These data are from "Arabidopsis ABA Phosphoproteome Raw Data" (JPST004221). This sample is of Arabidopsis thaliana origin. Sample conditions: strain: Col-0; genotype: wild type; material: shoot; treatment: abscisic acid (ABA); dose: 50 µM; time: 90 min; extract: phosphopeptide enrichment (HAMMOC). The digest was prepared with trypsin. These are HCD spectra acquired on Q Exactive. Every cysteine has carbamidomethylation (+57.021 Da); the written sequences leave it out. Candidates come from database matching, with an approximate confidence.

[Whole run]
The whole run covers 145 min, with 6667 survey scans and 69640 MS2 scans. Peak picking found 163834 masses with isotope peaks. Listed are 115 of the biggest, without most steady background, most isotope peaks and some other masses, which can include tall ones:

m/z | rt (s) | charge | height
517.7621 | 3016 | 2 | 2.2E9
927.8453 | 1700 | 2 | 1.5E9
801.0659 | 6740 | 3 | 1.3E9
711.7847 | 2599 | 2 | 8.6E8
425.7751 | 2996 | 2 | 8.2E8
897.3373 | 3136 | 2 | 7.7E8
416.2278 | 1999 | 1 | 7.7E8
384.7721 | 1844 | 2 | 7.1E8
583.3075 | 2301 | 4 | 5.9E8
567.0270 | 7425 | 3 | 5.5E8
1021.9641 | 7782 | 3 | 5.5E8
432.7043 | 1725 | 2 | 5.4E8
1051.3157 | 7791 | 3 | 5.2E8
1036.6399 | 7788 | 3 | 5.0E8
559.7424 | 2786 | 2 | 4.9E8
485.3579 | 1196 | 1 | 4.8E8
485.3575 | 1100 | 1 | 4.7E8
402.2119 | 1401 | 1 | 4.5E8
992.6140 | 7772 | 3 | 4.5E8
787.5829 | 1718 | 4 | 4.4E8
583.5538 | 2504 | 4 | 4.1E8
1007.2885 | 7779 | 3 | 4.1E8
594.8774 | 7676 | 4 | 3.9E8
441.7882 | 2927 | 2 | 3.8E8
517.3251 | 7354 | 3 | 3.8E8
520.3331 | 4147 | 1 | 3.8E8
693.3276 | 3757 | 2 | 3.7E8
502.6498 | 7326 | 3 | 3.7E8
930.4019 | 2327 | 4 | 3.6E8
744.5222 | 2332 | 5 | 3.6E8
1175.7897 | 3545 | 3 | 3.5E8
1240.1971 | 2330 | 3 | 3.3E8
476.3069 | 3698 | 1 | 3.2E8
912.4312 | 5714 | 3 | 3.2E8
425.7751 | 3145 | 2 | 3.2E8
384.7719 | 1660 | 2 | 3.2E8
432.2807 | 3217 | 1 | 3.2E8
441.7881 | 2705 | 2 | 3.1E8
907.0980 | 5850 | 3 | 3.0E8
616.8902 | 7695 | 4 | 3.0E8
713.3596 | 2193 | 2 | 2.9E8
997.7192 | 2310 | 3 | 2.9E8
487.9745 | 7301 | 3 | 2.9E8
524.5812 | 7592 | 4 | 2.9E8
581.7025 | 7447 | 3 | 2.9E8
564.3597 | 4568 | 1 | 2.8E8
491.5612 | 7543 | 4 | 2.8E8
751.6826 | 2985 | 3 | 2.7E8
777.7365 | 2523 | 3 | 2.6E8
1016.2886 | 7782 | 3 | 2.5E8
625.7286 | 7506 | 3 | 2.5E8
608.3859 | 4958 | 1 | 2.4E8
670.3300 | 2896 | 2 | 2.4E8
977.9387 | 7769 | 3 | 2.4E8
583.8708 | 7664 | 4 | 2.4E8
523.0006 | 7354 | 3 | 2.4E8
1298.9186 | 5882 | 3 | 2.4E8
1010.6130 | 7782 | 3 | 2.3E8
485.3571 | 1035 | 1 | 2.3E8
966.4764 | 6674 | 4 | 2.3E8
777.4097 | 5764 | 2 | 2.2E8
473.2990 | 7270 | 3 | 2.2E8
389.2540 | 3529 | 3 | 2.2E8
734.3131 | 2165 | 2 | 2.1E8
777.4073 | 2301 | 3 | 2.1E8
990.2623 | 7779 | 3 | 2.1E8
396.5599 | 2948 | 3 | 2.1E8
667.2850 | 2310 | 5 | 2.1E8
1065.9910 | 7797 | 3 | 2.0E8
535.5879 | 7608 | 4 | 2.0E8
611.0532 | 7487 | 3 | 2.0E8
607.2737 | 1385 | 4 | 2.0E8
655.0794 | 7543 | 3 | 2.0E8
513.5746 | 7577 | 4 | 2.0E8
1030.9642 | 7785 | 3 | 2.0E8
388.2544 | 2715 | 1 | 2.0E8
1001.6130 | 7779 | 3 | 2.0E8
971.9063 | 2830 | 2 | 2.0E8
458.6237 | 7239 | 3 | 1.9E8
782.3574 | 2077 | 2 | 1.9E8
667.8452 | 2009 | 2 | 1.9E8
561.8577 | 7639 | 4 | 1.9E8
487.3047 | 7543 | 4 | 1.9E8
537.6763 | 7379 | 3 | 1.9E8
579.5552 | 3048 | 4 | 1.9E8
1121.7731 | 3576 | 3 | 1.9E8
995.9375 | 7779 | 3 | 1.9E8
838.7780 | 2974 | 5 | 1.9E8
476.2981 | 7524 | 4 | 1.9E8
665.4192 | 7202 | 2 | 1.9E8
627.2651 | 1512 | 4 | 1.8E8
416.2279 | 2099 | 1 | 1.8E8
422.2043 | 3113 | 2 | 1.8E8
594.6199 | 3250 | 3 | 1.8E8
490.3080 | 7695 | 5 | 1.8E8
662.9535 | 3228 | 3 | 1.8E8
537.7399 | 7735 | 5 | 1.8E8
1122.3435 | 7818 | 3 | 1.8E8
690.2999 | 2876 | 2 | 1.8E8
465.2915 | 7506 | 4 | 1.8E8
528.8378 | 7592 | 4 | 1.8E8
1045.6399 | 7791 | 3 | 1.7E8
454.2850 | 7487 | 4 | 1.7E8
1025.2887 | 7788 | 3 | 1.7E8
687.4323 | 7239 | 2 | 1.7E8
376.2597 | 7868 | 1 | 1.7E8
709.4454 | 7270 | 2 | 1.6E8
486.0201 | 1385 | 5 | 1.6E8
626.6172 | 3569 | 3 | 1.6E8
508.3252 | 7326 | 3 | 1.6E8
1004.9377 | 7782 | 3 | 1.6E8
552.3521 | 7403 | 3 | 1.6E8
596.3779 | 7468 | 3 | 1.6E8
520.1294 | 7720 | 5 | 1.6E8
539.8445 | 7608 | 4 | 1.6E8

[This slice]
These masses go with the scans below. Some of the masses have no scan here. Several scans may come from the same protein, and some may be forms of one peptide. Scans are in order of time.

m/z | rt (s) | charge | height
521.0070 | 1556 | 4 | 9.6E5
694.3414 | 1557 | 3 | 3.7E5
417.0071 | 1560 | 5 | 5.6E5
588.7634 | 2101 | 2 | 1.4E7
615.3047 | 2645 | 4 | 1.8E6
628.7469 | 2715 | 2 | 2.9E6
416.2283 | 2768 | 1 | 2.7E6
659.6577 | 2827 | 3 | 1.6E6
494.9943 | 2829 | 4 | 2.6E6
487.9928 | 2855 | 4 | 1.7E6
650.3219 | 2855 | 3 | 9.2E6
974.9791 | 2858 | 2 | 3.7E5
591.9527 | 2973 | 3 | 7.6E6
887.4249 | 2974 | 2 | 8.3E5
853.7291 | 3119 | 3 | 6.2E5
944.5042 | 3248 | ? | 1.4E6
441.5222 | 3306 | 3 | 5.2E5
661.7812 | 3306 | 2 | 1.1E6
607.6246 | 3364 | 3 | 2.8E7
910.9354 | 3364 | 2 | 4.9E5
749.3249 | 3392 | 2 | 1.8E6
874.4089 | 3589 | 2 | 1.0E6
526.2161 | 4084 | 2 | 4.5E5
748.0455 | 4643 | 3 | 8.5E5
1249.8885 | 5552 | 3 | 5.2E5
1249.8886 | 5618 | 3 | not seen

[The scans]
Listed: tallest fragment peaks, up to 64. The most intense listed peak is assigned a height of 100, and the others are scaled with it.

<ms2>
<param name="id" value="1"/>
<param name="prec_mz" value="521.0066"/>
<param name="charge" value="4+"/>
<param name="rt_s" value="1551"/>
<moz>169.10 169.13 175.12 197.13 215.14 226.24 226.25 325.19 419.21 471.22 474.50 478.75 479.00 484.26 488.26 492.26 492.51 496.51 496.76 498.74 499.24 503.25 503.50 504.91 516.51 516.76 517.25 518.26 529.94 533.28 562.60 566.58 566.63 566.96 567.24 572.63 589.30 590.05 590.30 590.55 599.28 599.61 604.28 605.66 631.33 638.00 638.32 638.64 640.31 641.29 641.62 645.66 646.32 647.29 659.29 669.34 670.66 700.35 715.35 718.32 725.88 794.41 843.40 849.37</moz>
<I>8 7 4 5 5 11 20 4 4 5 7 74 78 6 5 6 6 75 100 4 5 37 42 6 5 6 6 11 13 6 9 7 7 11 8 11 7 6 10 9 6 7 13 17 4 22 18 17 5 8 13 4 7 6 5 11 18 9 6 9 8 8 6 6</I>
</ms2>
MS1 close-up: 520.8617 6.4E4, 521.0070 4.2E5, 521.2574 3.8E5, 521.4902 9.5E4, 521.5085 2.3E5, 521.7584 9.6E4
ID: APVQHLSSKPTHS[Phospho]FTHAR
Match probability: 0.95
Peak annotations: 175.12 y1; 484.26 y4; 631.33 y5; 567.24 y9^2; 718.32 y12^2; 843.40 y14^2; 562.60 y14^3; 670.66 y17^3; 503.25 y17^4; 169.10 b2; 533.28 b5; 700.35 y6-98; 419.21 y7-98^2; 518.26 y9-98^2; 669.34 y12-98^2; 725.88 y13-98^2; 794.41 y14-98^2; 496.51 prec-98^4; 516.51 prec-18^4; 516.76 prec-17^4; 325.19 internal PVQ; 496.76 prec-98^4 M+1; 503.50 y17^4 M+1

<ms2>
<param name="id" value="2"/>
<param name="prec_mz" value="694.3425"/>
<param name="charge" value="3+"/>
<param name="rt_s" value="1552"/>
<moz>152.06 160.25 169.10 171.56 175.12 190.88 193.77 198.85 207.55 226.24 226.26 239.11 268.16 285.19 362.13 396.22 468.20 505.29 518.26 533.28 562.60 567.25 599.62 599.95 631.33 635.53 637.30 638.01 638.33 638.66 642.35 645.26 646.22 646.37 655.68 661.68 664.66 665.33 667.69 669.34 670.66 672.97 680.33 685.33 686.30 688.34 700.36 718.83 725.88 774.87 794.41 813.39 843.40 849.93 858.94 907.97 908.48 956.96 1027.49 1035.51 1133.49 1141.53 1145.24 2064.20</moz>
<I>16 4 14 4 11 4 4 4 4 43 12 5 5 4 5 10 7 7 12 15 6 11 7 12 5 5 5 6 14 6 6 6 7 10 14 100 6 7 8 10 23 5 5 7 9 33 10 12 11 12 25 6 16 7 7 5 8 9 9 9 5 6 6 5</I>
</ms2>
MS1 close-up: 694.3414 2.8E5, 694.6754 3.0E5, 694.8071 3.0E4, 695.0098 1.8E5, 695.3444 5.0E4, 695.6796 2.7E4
The same neutral mass as scan 1, at another charge and at about the same time. Recurring here: that scan's b2, b5, y1, y5, y9^2, y14^2 and y17^3.
ID: APVQHLSSKPTHS[Phospho]FTHAR
Match probability: 0.95
Peak annotations: 175.12 y1; 631.33 y5; 468.20 y7^2; 1133.49 y9; 567.25 y9^2; 774.87 y13^2; 843.40 y14^2; 956.96 y16^2; 670.66 y17^3; 169.10 b2; 268.16 b3; 396.22 b4; 533.28 b5; 646.37 b6; 642.35 b12^2; 700.36 y6-98; 1035.51 y9-98; 518.26 y9-98^2; 669.34 y12-98^2; 725.88 y13-98^2; 794.41 y14-98^2; 907.97 y16-98^2; 505.29 a5; 661.68 prec-98^3; 688.34 prec-18^3; 239.11 internal TH

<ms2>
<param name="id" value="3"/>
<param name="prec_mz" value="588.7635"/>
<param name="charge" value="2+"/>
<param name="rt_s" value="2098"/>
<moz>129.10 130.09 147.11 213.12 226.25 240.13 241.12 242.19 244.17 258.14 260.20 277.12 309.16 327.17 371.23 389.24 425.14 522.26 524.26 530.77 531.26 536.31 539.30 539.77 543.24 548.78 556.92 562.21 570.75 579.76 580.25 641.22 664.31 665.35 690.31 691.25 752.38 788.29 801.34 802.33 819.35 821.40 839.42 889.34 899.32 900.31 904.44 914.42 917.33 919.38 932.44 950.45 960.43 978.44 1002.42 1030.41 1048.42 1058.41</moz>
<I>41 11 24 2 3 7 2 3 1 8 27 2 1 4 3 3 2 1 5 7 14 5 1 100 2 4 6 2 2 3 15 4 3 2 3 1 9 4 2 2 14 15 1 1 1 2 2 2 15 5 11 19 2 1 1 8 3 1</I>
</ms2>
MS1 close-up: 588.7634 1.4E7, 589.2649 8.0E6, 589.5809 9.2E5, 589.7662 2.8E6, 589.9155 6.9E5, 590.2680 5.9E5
ID: KES[Phospho]SEFELK
Match probability: 0.99
Peak annotations: 147.11 y1; 260.20 y2; 389.24 y3; 536.31 y4; 665.35 y5; 752.38 y6; 919.38 y7; 1048.42 y8; 258.14 b2; 425.14 b3; 641.22 b5; 788.29 b6; 917.33 b7; 1030.41 b8; 129.10 y1-18; 130.09 y1-17; 242.19 y2-18; 371.23 y3-18; 821.40 y7-98; 950.45 y8-98; 240.13 b2-18; 241.12 b2-17; 327.17 b3-98; 543.24 b5-98; 690.31 b6-98; 819.35 b7-98; 899.32 b7-18; 900.31 b7-17; 932.44 b8-98; 889.34 a7; 1002.42 a8; 539.77 prec-98^2; 579.76 prec-18^2; 580.25 prec-17^2; 277.12 internal EF

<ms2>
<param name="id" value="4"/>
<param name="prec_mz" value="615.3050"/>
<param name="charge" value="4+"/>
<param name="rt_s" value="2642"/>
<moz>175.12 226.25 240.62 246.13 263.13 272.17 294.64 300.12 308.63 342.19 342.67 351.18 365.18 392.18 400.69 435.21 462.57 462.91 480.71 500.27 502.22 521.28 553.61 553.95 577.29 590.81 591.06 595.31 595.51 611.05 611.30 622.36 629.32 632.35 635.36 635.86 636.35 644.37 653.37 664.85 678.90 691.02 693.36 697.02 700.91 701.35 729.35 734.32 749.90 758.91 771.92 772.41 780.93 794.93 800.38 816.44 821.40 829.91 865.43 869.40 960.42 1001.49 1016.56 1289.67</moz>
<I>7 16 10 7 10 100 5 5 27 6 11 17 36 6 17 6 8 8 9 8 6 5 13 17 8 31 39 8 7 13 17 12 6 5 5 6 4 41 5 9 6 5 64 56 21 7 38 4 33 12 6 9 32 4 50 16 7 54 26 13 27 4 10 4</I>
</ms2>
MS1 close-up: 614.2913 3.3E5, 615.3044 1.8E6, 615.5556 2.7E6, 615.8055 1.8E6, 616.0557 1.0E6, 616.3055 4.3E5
ID: no reliable match

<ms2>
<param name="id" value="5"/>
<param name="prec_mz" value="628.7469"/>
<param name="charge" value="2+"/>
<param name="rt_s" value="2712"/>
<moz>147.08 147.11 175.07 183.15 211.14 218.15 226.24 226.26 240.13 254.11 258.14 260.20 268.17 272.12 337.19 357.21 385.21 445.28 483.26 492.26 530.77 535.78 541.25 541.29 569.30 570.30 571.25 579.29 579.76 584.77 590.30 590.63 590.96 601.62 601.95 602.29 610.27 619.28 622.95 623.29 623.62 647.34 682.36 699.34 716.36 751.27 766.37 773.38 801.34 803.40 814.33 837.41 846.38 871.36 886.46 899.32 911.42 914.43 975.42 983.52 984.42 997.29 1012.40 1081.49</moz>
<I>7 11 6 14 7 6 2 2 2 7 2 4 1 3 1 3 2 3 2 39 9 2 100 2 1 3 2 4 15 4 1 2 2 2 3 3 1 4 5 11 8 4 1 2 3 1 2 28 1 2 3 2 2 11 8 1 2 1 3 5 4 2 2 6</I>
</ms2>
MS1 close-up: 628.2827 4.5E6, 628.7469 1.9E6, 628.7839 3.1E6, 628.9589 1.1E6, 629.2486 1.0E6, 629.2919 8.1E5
Relative to scan 3, this peptide measures about 79.97 Da heavier. The peaks in common include that scan's b2, y1 and y2. Shifted by that mass: scan 3's b7 to 997.29.
ID: KES[Phospho]S[Phospho]EFELK
Match probability: 0.90
Peak annotations: 147.11 y1; 260.20 y2; 258.14 b2; 997.29 b7; 647.34 y5-18; 814.33 y6-18; 240.13 b2-18; 899.32 b7-98; 1012.40 b8-98; 579.76 prec-98^2

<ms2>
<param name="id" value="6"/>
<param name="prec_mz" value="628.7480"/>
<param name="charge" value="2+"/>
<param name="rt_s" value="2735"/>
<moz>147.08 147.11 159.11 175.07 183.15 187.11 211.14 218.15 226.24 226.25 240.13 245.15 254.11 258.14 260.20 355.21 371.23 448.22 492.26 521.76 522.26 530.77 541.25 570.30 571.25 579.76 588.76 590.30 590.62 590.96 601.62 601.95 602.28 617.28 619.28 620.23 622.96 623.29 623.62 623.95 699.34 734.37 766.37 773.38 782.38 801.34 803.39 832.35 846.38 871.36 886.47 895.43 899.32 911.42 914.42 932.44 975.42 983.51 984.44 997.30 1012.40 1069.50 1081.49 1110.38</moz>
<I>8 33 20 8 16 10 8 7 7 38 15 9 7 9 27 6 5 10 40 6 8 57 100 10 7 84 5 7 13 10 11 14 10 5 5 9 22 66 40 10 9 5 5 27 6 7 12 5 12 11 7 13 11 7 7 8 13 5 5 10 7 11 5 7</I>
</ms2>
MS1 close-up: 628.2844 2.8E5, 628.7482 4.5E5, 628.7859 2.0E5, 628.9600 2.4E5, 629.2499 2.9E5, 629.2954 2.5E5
The same precursor as scan 5 and at about the same time. The peaks in common include scan 5's b2, b7, y1 and y2.
ID: KES[Phospho]S[Phospho]EFELK
Match probability: 0.99
Peak annotations: 147.11 y1; 260.20 y2; 832.35 y6; 258.14 b2; 997.30 b7; 1110.38 b8; 371.23 y3-18; 734.37 y6-98; 240.13 b2-18; 899.32 b7-98; 1012.40 b8-98; 579.76 prec-98^2; 620.23 prec-17^2

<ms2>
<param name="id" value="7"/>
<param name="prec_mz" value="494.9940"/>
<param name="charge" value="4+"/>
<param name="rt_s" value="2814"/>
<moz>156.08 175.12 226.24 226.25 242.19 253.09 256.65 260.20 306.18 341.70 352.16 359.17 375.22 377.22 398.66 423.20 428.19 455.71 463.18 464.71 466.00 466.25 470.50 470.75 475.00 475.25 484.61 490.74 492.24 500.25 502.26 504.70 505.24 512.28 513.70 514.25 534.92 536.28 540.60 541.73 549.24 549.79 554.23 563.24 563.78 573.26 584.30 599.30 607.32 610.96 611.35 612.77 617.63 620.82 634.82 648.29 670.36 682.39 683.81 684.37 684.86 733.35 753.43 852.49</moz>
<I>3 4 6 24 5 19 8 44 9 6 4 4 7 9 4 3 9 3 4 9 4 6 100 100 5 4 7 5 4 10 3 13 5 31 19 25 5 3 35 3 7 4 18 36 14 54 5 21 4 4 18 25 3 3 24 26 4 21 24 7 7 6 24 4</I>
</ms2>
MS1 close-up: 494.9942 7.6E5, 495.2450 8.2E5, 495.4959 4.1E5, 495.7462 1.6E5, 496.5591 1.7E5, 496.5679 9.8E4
ID: RSDS[Phospho]NRETVVAAVHDLK
Match probability: 0.90
Runners-up: RS[Phospho]DSNRETVVAAVHDLK (confidence 0.05)
These differ only in where the modification sits.
Peak annotations, taking the likeliest candidate: 260.20 y2; 375.22 y3; 512.28 y4; 256.65 y4^2; 611.35 y5; 306.18 y5^2; 682.39 y6; 341.70 y6^2; 753.43 y7; 377.22 y7^2; 852.49 y8; 484.61 y13^3; 359.17 b3; 398.66 b6^2; 463.18 b7^2; 513.70 b8^2; 563.24 b9^2; 612.77 b10^2; 648.29 b11^2; 683.81 b12^2; 733.35 b13^2; 534.92 b14^3; 573.26 b15^3; 610.96 b16^3; 242.19 y2-18; 428.19 b4-98; 464.71 b8-98^2; 504.70 b8-18^2; 514.25 b9-98^2; 554.23 b9-18^2; 563.78 b10-98^2; 599.30 b11-98^2; 634.82 b12-98^2; 470.50 prec-98^4; 490.74 prec-17^4; 253.09 internal HD; 352.16 internal VHD; 423.20 internal AVHD; 470.75 prec-98^4 M+1

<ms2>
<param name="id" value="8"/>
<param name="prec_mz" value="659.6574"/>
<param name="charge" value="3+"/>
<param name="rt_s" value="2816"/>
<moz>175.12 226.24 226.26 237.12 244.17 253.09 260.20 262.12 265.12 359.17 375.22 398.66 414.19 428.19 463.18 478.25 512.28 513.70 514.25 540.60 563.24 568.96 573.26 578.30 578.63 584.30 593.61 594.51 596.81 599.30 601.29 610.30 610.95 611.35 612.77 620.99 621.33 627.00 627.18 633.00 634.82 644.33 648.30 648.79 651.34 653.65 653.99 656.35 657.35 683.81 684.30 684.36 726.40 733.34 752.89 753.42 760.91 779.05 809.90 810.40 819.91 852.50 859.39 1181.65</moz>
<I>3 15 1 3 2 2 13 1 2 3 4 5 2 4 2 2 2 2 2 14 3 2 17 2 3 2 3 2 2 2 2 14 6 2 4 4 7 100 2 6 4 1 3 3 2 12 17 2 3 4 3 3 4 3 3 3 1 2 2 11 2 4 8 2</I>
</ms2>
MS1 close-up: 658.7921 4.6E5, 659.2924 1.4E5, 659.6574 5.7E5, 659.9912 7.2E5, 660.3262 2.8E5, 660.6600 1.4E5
Same neutral mass as scan 7, in a different charge state and at about the same time. Shared peaks include that scan's b12^2, b13^2, y2, y3, y4, y5, y7 and y8.
ID: RSDS[Phospho]NRETVVAAVHDLK
Match probability: 0.99
Peak annotations: 260.20 y2; 375.22 y3; 512.28 y4; 611.35 y5; 753.42 y7; 852.50 y8; 1181.65 y11; 726.40 y13^2; 809.90 y14^2; 359.17 b3; 398.66 b6^2; 463.18 b7^2; 513.70 b8^2; 563.24 b9^2; 612.77 b10^2; 648.30 b11^2; 683.81 b12^2; 733.34 b13^2; 859.39 b15^2; 760.91 y14-98^2; 428.19 b4-98; 414.19 b7-98^2; 514.25 b9-98^2; 599.30 b11-98^2; 634.82 b12-98^2; 684.36 b13-98^2; 752.89 b14-98^2; 810.40 b15-98^2; 627.00 prec-98^3; 653.65 prec-18^3; 653.99 prec-17^3; 253.09 internal HD; 648.79 b11^2 M+1

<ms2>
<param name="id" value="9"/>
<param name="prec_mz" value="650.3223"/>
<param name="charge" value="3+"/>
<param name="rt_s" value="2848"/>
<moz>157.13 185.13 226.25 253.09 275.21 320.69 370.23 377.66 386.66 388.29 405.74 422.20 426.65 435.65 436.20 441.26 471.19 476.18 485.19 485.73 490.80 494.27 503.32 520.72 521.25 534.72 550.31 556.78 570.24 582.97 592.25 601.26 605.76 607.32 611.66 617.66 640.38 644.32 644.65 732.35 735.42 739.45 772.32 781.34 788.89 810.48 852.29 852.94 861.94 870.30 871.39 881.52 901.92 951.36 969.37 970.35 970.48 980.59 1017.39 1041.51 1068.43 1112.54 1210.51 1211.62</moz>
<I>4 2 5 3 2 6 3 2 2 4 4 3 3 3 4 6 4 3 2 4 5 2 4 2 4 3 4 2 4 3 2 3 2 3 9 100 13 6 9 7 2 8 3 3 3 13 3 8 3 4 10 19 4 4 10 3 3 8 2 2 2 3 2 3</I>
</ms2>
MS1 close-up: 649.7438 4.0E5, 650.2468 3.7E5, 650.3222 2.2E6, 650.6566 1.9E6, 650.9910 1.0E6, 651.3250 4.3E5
ID: S[Phospho]DSNRETVVAAVHDLKK
Match probability: 0.80
Runners-up: SDS[Phospho]NRETVVAAVHDLKK (confidence 0.20)
These differ only in where the modification sits.
Peak annotations, taking the likeliest candidate: 275.21 y2; 388.29 y3; 503.32 y4; 640.38 y5; 320.69 y5^2; 739.45 y6; 370.23 y6^2; 810.48 y7; 405.74 y7^2; 881.52 y8; 441.26 y8^2; 980.59 y9; 490.80 y9^2; 870.30 b7; 435.65 b7^2; 969.37 b8; 485.19 b8^2; 1068.43 b9; 534.72 b9^2; 570.24 b10^2; 1210.51 b11; 605.76 b11^2; 781.34 b14^2; 901.92 b16^2; 772.32 b7-98; 852.29 b7-18; 386.66 b7-98^2; 426.65 b7-18^2; 871.39 b8-98; 951.36 b8-18; 436.20 b8-98^2; 476.18 b8-18^2; 485.73 b9-98^2; 1041.51 b10-98; 521.25 b10-98^2; 1112.54 b11-98; 556.78 b11-98^2; 732.35 b14-98^2; 788.89 b15-98^2; 852.94 b16-98^2; 617.66 prec-98^3; 644.32 prec-18^3; 644.65 prec-17^3; 253.09 internal HD; 494.27 internal HDLK

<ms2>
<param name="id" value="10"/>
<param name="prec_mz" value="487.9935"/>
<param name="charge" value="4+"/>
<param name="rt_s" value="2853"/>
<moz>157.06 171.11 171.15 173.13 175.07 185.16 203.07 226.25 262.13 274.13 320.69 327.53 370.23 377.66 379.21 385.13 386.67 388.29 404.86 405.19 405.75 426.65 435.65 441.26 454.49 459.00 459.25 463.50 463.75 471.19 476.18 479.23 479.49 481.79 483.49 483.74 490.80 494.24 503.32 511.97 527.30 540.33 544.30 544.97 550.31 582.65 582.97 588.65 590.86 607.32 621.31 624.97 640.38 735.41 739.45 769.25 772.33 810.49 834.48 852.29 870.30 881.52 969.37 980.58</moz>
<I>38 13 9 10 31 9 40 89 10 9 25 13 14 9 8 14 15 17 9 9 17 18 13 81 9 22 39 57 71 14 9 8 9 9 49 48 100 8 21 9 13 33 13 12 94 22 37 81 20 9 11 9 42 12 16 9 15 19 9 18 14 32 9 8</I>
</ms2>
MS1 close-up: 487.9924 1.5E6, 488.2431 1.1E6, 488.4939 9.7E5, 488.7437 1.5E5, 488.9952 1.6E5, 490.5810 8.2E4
ID: SDS[Phospho]NRETVVAAVHDLKK
Match probability: 0.95
Runners-up: S[Phospho]DSNRETVVAAVHDLKK (confidence 0.05)
These differ only in where the modification sits.
Peak annotations, taking the likeliest candidate: 388.29 y3; 503.32 y4; 640.38 y5; 320.69 y5^2; 739.45 y6; 370.23 y6^2; 810.49 y7; 405.75 y7^2; 881.52 y8; 441.26 y8^2; 980.58 y9; 490.80 y9^2; 327.53 y9^3; 540.33 y10^2; 590.86 y11^2; 527.30 y14^3; 621.31 y16^3; 203.07 b2; 769.25 b6; 385.13 b6^2; 870.30 b7; 435.65 b7^2; 969.37 b8; 481.79 y9-18^2; 772.33 b7-98; 852.29 b7-18; 386.67 b7-98^2; 426.65 b7-18^2; 476.18 b8-18^2; 175.07 a2; 463.50 prec-98^4; 483.49 prec-18^4; 171.11 internal VA; 379.21 internal AAVH; 463.75 prec-98^4 M+1; 483.74 prec-18^4 M+1

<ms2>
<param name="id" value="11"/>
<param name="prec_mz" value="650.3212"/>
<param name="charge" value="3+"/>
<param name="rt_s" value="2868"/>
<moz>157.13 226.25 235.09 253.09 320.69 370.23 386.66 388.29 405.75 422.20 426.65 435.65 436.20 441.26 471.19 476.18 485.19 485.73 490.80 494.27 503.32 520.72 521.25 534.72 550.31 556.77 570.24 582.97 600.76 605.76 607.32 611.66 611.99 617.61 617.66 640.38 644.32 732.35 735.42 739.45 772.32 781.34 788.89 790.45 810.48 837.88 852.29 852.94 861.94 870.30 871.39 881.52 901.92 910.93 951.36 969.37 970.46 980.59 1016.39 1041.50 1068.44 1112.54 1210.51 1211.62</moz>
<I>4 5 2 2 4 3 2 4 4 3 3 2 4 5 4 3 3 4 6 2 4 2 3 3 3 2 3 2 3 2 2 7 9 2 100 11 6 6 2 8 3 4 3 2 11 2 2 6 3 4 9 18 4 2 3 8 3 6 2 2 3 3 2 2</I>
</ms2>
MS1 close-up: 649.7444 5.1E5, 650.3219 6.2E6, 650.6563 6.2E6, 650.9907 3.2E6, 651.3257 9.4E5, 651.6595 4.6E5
Same neutral mass as scan 10, in a different charge state and at about the same time. A modification may sit on another residue here, which would move the fragments between the two sites. Recurring here: scan 10's y6, y6^2, y7, y7^2, y8, y8^2, y9 and y9^2.
ID: S[Phospho]DSNRETVVAAVHDLKK
Match probability: 0.85
Runners-up: SDS[Phospho]NRETVVAAVHDLKK (confidence 0.15)
These differ only in where the modification sits.
Peak annotations, taking the likeliest candidate: 388.29 y3; 503.32 y4; 640.38 y5; 320.69 y5^2; 739.45 y6; 370.23 y6^2; 810.48 y7; 405.75 y7^2; 881.52 y8; 441.26 y8^2; 980.59 y9; 490.80 y9^2; 790.45 y14^2; 870.30 b7; 435.65 b7^2; 969.37 b8; 485.19 b8^2; 1068.44 b9; 534.72 b9^2; 570.24 b10^2; 1210.51 b11; 605.76 b11^2; 781.34 b14^2; 837.88 b15^2; 901.92 b16^2; 772.32 b7-98; 852.29 b7-18; 386.66 b7-98^2; 426.65 b7-18^2; 871.39 b8-98; 951.36 b8-18; 436.20 b8-98^2; 476.18 b8-18^2; 970.46 b9-98; 485.73 b9-98^2; 1041.50 b10-98; 521.25 b10-98^2; 1112.54 b11-98; 556.77 b11-98^2; 732.35 b14-98^2; 788.89 b15-98^2; 852.94 b16-98^2; 617.66 prec-98^3; 644.32 prec-18^3; 253.09 internal HD; 494.27 internal HDLK

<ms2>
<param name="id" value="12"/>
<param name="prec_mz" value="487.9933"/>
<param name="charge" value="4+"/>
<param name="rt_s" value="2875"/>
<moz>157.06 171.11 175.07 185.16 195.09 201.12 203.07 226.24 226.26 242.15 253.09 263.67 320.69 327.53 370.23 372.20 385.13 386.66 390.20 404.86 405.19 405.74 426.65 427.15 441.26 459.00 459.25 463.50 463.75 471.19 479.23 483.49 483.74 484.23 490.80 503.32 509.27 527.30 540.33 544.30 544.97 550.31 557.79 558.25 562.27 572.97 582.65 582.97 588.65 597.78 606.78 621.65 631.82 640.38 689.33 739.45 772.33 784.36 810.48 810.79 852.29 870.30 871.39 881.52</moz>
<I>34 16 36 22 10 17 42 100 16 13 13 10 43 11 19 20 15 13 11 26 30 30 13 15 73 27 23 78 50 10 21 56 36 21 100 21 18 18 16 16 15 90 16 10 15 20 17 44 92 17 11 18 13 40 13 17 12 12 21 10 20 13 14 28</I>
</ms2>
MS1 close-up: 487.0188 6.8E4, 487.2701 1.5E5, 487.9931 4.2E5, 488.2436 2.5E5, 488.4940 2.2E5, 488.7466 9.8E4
The same precursor as scan 10 and at about the same time. Shared peaks include that scan's y7, y7^2, y8, y8^2, y9^2, y9^3, y10^2 and y14^3.
ID: SDS[Phospho]NRETVVAAVHDLKK
Match probability: 0.90
Runners-up: S[Phospho]DSNRETVVAAVHDLKK (confidence 0.05)
These differ only in where the modification sits.
Peak annotations, taking the likeliest candidate: 503.32 y4; 640.38 y5; 320.69 y5^2; 739.45 y6; 370.23 y6^2; 810.48 y7; 405.74 y7^2; 881.52 y8; 441.26 y8^2; 490.80 y9^2; 327.53 y9^3; 540.33 y10^2; 527.30 y14^3; 582.97 y15^3; 203.07 b2; 385.13 b6^2; 870.30 b7; 772.33 b7-98; 852.29 b7-18; 386.66 b7-98^2; 426.65 b7-18^2; 871.39 b8-98; 175.07 a2; 463.50 prec-98^4; 483.49 prec-18^4; 483.74 prec-17^4; 171.11 internal VA; 201.12 internal TV; 242.15 internal VAA; 253.09 internal HD; 463.75 prec-98^4 M+1

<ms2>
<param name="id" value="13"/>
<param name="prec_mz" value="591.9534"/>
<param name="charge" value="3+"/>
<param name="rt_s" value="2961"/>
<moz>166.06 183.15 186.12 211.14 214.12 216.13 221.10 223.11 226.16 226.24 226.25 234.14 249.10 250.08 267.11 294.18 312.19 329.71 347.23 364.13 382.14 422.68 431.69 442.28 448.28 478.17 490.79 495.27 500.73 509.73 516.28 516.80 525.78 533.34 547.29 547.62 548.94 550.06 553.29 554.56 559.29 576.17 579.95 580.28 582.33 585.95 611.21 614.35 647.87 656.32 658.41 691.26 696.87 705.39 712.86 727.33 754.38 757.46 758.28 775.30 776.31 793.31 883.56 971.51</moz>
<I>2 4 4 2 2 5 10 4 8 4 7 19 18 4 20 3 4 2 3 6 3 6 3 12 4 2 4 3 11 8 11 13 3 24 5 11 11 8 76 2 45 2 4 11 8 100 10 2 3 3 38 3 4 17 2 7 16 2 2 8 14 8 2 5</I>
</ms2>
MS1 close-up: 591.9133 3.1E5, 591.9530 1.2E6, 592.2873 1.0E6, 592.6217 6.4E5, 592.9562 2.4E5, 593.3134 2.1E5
ID: EHDNDLS[Phospho]PKPITLSK
Match probability: 0.99
Peak annotations: 234.14 y2; 347.23 y3; 448.28 y4; 658.41 y6; 329.71 y6^2; 883.56 y8; 442.28 y8^2; 525.78 y9^2; 582.33 y10^2; 696.87 y12^2; 754.38 y13^2; 548.94 y14^3; 267.11 b2; 382.14 b3; 611.21 b5; 216.13 y2-18; 533.34 y10-98^2; 647.87 y12-98^2; 705.39 y13-98^2; 249.10 b2-18; 364.13 b3-18; 478.17 b4-18; 793.31 b7-98; 509.73 b9-98^2; 559.29 prec-98^3; 585.95 prec-18^3; 183.15 internal PI-28; 211.14 internal PI; 226.16 internal PK; 294.18 internal PIT-18; 312.19 internal PIT

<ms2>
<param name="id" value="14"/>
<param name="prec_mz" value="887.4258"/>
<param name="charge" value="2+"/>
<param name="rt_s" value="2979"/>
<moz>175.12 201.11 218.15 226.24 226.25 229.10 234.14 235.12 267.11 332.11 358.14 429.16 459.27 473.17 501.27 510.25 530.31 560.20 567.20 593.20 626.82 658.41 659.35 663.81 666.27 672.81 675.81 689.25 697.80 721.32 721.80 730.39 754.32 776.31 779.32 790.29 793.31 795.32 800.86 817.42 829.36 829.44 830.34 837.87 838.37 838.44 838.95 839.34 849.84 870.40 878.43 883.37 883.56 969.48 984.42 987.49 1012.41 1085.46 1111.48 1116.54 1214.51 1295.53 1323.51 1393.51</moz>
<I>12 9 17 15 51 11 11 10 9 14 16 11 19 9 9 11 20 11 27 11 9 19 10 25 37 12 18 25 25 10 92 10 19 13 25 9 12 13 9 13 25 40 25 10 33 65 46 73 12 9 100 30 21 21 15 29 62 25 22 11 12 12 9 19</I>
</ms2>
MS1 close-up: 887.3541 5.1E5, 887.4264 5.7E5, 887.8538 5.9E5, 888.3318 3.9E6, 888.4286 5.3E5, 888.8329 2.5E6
The same neutral mass as scan 13, in a different charge state and at about the same time. Recurring here: scan 13's b2, y2, y6 and y8.
ID: EHDNDLS[Phospho]PKPITLSK
Match probability: 0.90
Peak annotations: 234.14 y2; 658.41 y6; 883.56 y8; 267.11 b2; 593.20 b5-18; 793.31 b7-98; 838.44 prec-98^2; 878.43 prec-18^2

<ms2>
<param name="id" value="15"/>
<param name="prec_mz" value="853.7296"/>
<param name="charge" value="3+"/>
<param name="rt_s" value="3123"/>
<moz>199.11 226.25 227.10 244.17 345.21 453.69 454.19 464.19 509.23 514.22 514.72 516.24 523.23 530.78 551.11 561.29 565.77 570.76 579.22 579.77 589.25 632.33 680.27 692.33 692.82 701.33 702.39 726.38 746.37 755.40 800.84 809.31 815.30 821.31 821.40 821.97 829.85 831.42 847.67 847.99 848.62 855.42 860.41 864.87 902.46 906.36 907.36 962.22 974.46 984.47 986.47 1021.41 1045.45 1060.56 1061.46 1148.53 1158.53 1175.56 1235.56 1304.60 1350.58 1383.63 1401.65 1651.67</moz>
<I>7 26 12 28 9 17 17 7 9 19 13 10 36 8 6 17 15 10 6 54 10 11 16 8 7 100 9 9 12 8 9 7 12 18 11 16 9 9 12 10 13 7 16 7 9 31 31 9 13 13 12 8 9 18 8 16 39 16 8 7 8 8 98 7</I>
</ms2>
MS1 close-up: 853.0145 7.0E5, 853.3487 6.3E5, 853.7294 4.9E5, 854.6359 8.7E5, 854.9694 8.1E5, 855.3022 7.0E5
ID: HGS[Phospho]VKPNSSAIPEGSEAEGGGVGLDK
Match probability: 0.85
Peak annotations: 702.39 y8; 831.42 y9; 902.46 y10; 1175.56 y13; 1304.60 y14; 1401.65 y15; 701.33 y15^2; 589.25 b5; 1045.45 b10; 523.23 b10^2; 1158.53 b11; 579.77 b11^2; 692.82 b13^2; 1383.63 y15-18; 692.33 y15-18^2; 514.22 b10-18^2; 514.72 b10-17^2; 1060.56 b11-98; 530.78 b11-98^2; 570.76 b11-18^2; 199.11 internal PE-28; 227.10 internal PE
Likely also present: KAGGSDPLEEYCNDNPETDECR [z=3] - 464.19 y3; 516.24 b6; 579.22 y4; 680.27 y5; 726.38 b8; 809.31 y6; 855.42 b9; 906.36 y7; 984.47 b10

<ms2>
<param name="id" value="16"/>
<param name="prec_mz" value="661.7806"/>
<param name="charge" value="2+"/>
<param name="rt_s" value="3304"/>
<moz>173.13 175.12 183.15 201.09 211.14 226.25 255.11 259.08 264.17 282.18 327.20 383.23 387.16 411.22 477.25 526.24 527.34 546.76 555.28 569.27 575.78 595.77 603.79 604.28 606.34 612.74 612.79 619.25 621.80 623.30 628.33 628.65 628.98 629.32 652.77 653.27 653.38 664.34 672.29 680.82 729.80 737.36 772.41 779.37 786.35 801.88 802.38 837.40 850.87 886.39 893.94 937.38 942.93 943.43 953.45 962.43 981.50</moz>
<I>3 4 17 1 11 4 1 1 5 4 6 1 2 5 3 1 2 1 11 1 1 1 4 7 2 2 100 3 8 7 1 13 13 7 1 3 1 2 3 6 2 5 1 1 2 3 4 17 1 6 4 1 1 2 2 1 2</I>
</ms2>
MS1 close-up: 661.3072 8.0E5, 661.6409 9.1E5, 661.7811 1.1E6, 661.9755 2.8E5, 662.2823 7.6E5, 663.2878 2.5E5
ID: DRDYS[Phospho]FGNLR
Match probability: 0.99
Peak annotations: 175.12 y1; 606.34 y5; 387.16 b3; 953.45 y8-98; 555.28 y9-98^2; 255.11 b2-17; 619.25 b5-98; 937.38 b8-98; 612.79 prec-98^2; 652.77 prec-18^2; 653.27 prec-17^2

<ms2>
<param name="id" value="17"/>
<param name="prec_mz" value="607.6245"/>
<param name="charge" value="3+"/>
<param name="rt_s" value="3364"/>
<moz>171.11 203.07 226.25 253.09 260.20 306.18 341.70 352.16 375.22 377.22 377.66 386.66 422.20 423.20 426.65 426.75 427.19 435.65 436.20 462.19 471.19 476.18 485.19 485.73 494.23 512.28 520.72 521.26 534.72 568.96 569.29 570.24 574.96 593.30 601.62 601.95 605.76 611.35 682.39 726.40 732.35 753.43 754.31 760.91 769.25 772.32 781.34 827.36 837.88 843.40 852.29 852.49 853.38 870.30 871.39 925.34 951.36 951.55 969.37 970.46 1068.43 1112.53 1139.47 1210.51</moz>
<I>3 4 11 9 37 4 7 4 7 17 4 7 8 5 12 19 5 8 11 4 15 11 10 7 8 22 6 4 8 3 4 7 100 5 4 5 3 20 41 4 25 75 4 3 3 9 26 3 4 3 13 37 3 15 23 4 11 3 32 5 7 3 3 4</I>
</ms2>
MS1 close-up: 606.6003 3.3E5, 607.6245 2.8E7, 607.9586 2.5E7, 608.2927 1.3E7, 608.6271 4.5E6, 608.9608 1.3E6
Against scan 11, the neutral mass is about 128.09 Da lighter. Recurring here: that scan's b8^2, b9, b9^2, b10^2, b11, b11^2, b14^2 and b15^2. Moved by the same mass, divided by the ion's charge: scan 11's y3 to 260.20 (y2 here), y4 to 375.22 (y3 here), y5 to 512.28 (y4 here), y6 to 611.35 (y5 here), y6^2 to 306.18 (y5^2 here).
ID: SDS[Phospho]NRETVVAAVHDLK
Match probability: 0.98
Peak annotations: 260.20 y2; 375.22 y3; 512.28 y4; 611.35 y5; 306.18 y5^2; 682.39 y6; 341.70 y6^2; 753.43 y7; 377.22 y7^2; 852.49 y8; 426.75 y8^2; 726.40 y13^2; 203.07 b2; 769.25 b6; 870.30 b7; 435.65 b7^2; 969.37 b8; 485.19 b8^2; 1068.43 b9; 534.72 b9^2; 1139.47 b10; 570.24 b10^2; 1210.51 b11; 605.76 b11^2; 781.34 b14^2; 837.88 b15^2; 760.91 y14-98^2; 772.32 b7-98; 852.29 b7-18; 386.66 b7-98^2; 426.65 b7-18^2; 871.39 b8-98; 951.36 b8-18; 436.20 b8-98^2; 476.18 b8-18^2; 970.46 b9-98; 485.73 b9-98^2; 1112.53 b11-98; 732.35 b14-98^2; 574.96 prec-98^3; 601.62 prec-18^3; 601.95 prec-17^3; 171.11 internal VA; 253.09 internal HD; 352.16 internal VHD; 423.20 internal AVHD

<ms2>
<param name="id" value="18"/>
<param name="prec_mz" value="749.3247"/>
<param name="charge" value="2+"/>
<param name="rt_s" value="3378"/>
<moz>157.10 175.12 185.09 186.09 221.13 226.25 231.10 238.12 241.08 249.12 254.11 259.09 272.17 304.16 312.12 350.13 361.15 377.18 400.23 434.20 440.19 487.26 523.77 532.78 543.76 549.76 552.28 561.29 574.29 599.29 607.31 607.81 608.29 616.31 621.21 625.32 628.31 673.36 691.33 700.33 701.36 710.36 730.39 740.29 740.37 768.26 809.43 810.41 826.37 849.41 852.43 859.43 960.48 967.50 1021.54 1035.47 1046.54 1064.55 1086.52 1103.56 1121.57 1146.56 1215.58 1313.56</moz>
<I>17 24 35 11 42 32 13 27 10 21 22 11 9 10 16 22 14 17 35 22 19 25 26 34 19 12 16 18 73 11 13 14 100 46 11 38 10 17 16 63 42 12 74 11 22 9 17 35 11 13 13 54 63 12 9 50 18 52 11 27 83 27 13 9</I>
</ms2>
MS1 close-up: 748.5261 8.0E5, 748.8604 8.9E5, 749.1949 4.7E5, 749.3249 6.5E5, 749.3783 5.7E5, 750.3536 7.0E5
ID: SPS[Phospho]WTEGVSSPAGR
Match probability: 0.99
Peak annotations: 175.12 y1; 400.23 y4; 487.26 y5; 574.29 y6; 673.36 y7; 730.39 y8; 859.43 y9; 960.48 y10; 1146.56 y11; 1313.56 y12; 185.09 b2; 768.26 b6; 1215.58 y12-98; 608.29 y12-98^2; 254.11 b3-98; 440.19 b4-98; 621.21 b5-18; 826.37 b8-98; 157.10 a2; 700.33 prec-98^2; 231.10 internal TE

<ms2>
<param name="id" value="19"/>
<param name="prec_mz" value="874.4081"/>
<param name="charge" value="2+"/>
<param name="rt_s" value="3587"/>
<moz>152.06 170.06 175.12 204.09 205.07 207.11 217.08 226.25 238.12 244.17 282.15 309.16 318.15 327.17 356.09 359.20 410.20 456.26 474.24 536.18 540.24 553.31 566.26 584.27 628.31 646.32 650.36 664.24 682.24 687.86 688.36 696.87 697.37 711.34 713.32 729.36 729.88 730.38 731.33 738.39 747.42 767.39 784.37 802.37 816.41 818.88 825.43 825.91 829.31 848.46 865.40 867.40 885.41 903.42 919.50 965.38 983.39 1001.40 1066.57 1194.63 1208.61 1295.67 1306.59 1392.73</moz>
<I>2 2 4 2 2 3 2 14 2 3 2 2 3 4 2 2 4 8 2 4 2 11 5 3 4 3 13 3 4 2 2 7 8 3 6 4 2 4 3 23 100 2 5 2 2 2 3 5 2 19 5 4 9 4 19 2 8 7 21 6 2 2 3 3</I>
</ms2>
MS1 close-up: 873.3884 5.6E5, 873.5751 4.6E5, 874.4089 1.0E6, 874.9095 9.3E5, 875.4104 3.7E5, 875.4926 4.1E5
ID: SST[Phospho]PTQFATPPPPPSR
Match probability: 0.85
Runners-up: SS[Phospho]TPTQFATPPPPPSR (confidence 0.05); S[Phospho]STPTQFATPPPPPSR (confidence 0.05)
These differ only in where the modification sits.
Peak annotations, taking the likeliest candidate: 175.12 y1; 359.20 y3; 456.26 y4; 553.31 y5; 650.36 y6; 747.42 y7; 848.46 y8; 919.50 y9; 1066.57 y10; 1194.63 y11; 1295.67 y12; 1392.73 y13; 696.87 y13^2; 356.09 b3; 682.24 b6; 829.31 b7; 1001.40 b9; 730.38 y7-17; 687.86 y13-18^2; 738.39 y14-98^2; 536.18 b5-18; 584.27 b6-98; 664.24 b6-18; 731.33 b7-98; 802.37 b8-98; 903.42 b9-98; 983.39 b9-18; 825.43 prec-98^2; 865.40 prec-18^2; 282.15 internal PPS; 309.16 internal PTQ-18; 327.17 internal PTQ; 474.24 internal PTQF; 646.32 internal PTQFAT; 688.36 y13-18^2 M+1; 697.37 y13^2 M+1

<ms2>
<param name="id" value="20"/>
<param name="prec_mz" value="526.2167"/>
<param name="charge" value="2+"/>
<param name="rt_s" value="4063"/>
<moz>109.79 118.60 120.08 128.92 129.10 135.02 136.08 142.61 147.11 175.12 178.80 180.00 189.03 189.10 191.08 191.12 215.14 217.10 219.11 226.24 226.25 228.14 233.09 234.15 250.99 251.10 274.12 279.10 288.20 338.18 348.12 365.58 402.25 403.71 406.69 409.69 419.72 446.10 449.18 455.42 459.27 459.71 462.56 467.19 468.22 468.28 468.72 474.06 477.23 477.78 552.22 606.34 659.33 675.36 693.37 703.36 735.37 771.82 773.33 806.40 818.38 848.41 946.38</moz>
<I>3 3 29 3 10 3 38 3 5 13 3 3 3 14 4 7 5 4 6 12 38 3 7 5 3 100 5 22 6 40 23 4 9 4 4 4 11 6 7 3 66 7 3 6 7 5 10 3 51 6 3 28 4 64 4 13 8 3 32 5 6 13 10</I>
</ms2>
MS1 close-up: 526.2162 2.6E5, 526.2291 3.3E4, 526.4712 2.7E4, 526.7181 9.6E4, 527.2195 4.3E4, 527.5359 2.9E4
ID: DYS[Phospho]FGNLR
Match probability: 0.99
Peak annotations: 175.12 y1; 288.20 y2; 402.25 y3; 459.27 y4; 606.34 y5; 773.33 y6; 279.10 b2; 446.10 b3; 675.36 y6-98; 338.18 y6-98^2; 419.72 y7-98^2; 348.12 b3-98; 251.10 a2; 477.23 prec-98^2; 228.14 internal NL; 120.08 imm F; 136.08 imm Y

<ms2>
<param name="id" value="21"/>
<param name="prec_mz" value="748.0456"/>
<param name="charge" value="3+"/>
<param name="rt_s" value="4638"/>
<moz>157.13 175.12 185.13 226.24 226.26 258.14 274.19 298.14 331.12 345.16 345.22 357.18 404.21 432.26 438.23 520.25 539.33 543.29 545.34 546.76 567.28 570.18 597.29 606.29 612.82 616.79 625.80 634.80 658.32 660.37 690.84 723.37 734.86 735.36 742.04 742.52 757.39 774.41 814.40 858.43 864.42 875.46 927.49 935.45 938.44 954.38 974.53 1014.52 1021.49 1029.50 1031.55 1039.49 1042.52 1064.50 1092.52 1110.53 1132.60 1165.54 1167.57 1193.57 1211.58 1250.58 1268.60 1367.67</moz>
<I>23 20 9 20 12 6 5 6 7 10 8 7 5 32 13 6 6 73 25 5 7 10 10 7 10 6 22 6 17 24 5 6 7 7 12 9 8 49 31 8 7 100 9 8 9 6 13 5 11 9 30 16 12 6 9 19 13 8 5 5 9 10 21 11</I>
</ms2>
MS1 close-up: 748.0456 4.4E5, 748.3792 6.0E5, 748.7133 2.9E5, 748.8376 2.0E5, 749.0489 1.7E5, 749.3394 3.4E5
ID: unknown

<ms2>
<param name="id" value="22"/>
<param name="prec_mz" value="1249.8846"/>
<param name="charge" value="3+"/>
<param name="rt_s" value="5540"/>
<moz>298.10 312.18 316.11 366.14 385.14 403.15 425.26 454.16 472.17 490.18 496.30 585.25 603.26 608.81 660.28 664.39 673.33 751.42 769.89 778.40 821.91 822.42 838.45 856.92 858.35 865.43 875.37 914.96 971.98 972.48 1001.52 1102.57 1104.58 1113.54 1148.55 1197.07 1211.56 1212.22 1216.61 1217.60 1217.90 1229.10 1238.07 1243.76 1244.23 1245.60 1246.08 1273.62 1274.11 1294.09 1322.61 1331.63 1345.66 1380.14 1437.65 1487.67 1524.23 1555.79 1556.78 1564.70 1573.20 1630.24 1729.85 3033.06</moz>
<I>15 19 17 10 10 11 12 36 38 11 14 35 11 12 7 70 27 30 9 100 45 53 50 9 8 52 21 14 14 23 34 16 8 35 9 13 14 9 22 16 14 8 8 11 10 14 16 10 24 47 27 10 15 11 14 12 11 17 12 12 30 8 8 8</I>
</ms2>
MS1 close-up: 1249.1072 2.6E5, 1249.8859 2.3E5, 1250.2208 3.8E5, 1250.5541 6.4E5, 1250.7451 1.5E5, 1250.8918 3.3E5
ID: [Acetyl]-ASDSSLGNTNDGPPS[Phospho]PGENVSSPIENTYSSPAALHR
Match probability: 0.99
Peak annotations: 312.18 y2; 425.26 y3; 496.30 y4; 664.39 y6; 751.42 y7; 838.45 y8; 1001.52 y9; 1102.57 y10; 1216.61 y11; 608.81 y11^2; 1345.66 y12; 673.33 y12^2; 1555.79 y14; 778.40 y14^2; 821.91 y15^2; 1729.85 y16; 865.43 y16^2; 914.96 y17^2; 971.98 y18^2; 1113.54 y21^2; 1294.09 y24^2; 1322.61 y25^2; 1487.67 y28^2; 1573.20 y30^2; 316.11 b3; 403.15 b4; 490.18 b5; 603.26 b6; 660.28 b7; 875.37 b9; 1273.62 y25-98^2; 1564.70 y30-17^2; 298.10 b3-18; 385.14 b4-18; 472.17 b5-18; 585.25 b6-18; 858.35 b9-17; 822.42 y15^2 M+1; 972.48 y18^2 M+1; 1274.11 y25-98^2 M+1

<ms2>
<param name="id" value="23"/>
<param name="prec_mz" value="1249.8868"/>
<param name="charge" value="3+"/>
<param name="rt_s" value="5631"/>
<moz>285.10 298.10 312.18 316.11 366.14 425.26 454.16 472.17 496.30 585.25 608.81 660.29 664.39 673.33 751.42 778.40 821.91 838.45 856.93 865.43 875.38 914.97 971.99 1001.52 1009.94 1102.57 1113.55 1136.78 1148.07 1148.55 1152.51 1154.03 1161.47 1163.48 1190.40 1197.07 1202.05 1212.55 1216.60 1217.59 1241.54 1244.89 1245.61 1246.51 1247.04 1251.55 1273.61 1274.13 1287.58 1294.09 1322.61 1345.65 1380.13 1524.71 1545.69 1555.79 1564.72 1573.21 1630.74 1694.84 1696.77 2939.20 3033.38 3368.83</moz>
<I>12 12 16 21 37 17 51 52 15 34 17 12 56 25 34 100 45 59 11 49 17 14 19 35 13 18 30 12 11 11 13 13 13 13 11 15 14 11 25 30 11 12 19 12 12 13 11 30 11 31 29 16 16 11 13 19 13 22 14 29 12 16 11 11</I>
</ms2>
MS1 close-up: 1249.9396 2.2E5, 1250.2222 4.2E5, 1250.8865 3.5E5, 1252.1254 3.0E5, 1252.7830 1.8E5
The same precursor as scan 22, but 2 min later. The peaks in common include scan 22's y15^2, y16^2, y17^2, y18^2, y21^2, y24^2, y25^2 and y30^2.
ID: [Acetyl]-ASDSSLGNTNDGPPS[Phospho]PGENVSSPIENTYSSPAALHR
Match probability: 0.99
Peak annotations: 312.18 y2; 425.26 y3; 496.30 y4; 664.39 y6; 751.42 y7; 838.45 y8; 1001.52 y9; 1102.57 y10; 1216.60 y11; 608.81 y11^2; 1345.65 y12; 673.33 y12^2; 1555.79 y14; 778.40 y14^2; 821.91 y15^2; 865.43 y16^2; 914.97 y17^2; 971.99 y18^2; 1113.55 y21^2; 1294.09 y24^2; 1322.61 y25^2; 1380.13 y26^2; 1573.21 y30^2; 316.11 b3; 660.29 b7; 875.38 b9; 1161.47 b12; 1273.61 y25-98^2; 298.10 b3-18; 472.17 b5-18; 585.25 b6-18

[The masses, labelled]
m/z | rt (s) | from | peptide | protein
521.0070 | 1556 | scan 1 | APVQHLSSKPTHS[Phospho]FTHAR | non-specific serine/threonine protein kinase (A0A5S9V0H0)
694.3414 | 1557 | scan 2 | APVQHLSSKPTHS[Phospho]FTHAR | non-specific serine/threonine protein kinase (A0A5S9V0H0)
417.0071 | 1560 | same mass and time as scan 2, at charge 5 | APVQHLSSKPTHS[Phospho]FTHAR | non-specific serine/threonine protein kinase (A0A5S9V0H0)
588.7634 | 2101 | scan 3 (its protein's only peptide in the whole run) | KES[Phospho]SEFELK | NPF6.4 (rests on one peptide)
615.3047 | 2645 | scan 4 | unlabelled | -
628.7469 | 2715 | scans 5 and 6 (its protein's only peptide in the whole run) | KES[Phospho]S[Phospho]EFELK | NPF6.4 (rests on one peptide)
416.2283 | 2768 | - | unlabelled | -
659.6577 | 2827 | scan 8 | RSDS[Phospho]NRETVVAAVHDLK | SYNC2
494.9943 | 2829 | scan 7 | RSDS[Phospho]NRETVVAAVHDLK (site uncertain) | SYNC2
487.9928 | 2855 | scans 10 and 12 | SDS[Phospho]NRETVVAAVHDLKK (site uncertain) | SYNC2
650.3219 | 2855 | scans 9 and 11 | S[Phospho]DSNRETVVAAVHDLKK (site uncertain) | SYNC2
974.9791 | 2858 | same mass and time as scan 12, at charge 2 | SDS[Phospho]NRETVVAAVHDLKK (site uncertain) | SYNC2
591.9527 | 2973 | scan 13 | EHDNDLS[Phospho]PKPITLSK | SYNC2
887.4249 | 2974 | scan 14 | EHDNDLS[Phospho]PKPITLSK | SYNC2
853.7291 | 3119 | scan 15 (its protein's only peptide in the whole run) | HGS[Phospho]VKPNSSAIPEGSEAEGGGVGLDK | CRK5 (rests on one peptide)
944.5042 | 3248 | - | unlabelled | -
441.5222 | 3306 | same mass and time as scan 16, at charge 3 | DRDYS[Phospho]FGNLR | POT12
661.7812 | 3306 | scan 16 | DRDYS[Phospho]FGNLR | POT12
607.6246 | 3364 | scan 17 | SDS[Phospho]NRETVVAAVHDLK | SYNC2
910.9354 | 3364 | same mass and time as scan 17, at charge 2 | SDS[Phospho]NRETVVAAVHDLK | SYNC2
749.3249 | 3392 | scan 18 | SPS[Phospho]WTEGVSSPAGR | non-specific serine/threonine protein kinase (A0A5S9V0H0)
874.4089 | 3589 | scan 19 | SST[Phospho]PTQFATPPPPPSR (site uncertain) | MCM4
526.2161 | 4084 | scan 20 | DYS[Phospho]FGNLR | POT12
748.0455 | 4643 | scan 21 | unlabelled | -
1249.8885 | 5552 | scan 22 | [Acetyl]-ASDSSLGNTNDGPPS[Phospho]PGENVSSPIENTYSSPAALHR | MCM4
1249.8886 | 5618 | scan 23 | [Acetyl]-ASDSSLGNTNDGPPS[Phospho]PGENVSSPIENTYSSPAALHR | MCM4

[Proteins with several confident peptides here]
- Scans 1, 2 and 18: 2 peptides of non-specific serine/threonine protein kinase (C24_LOCUS1865, A0A5S9V0H0). These scans cover residues 442-473 of its 993 residues.
- Scans 7, 8, 9, 10, 11, 12, 13, 14 and 17: 4 peptides of Asparagine--tRNA ligase, cytoplasmic 2 (SYNC2, Q9SW95). These scans cover residues 11-25 and 324-341 of its 638 residues.
- Scans 16 and 20: 2 peptides of Putative potassium transporter 12 (POT12, O80739). These scans cover residues 43-52 of its 827 residues.
- Scans 19, 22 and 23: 2 peptides of DNA replication licensing factor MCM4 (MCM4, Q0WVF5). These scans cover residues 2-37 and 43-58 of its 847 residues.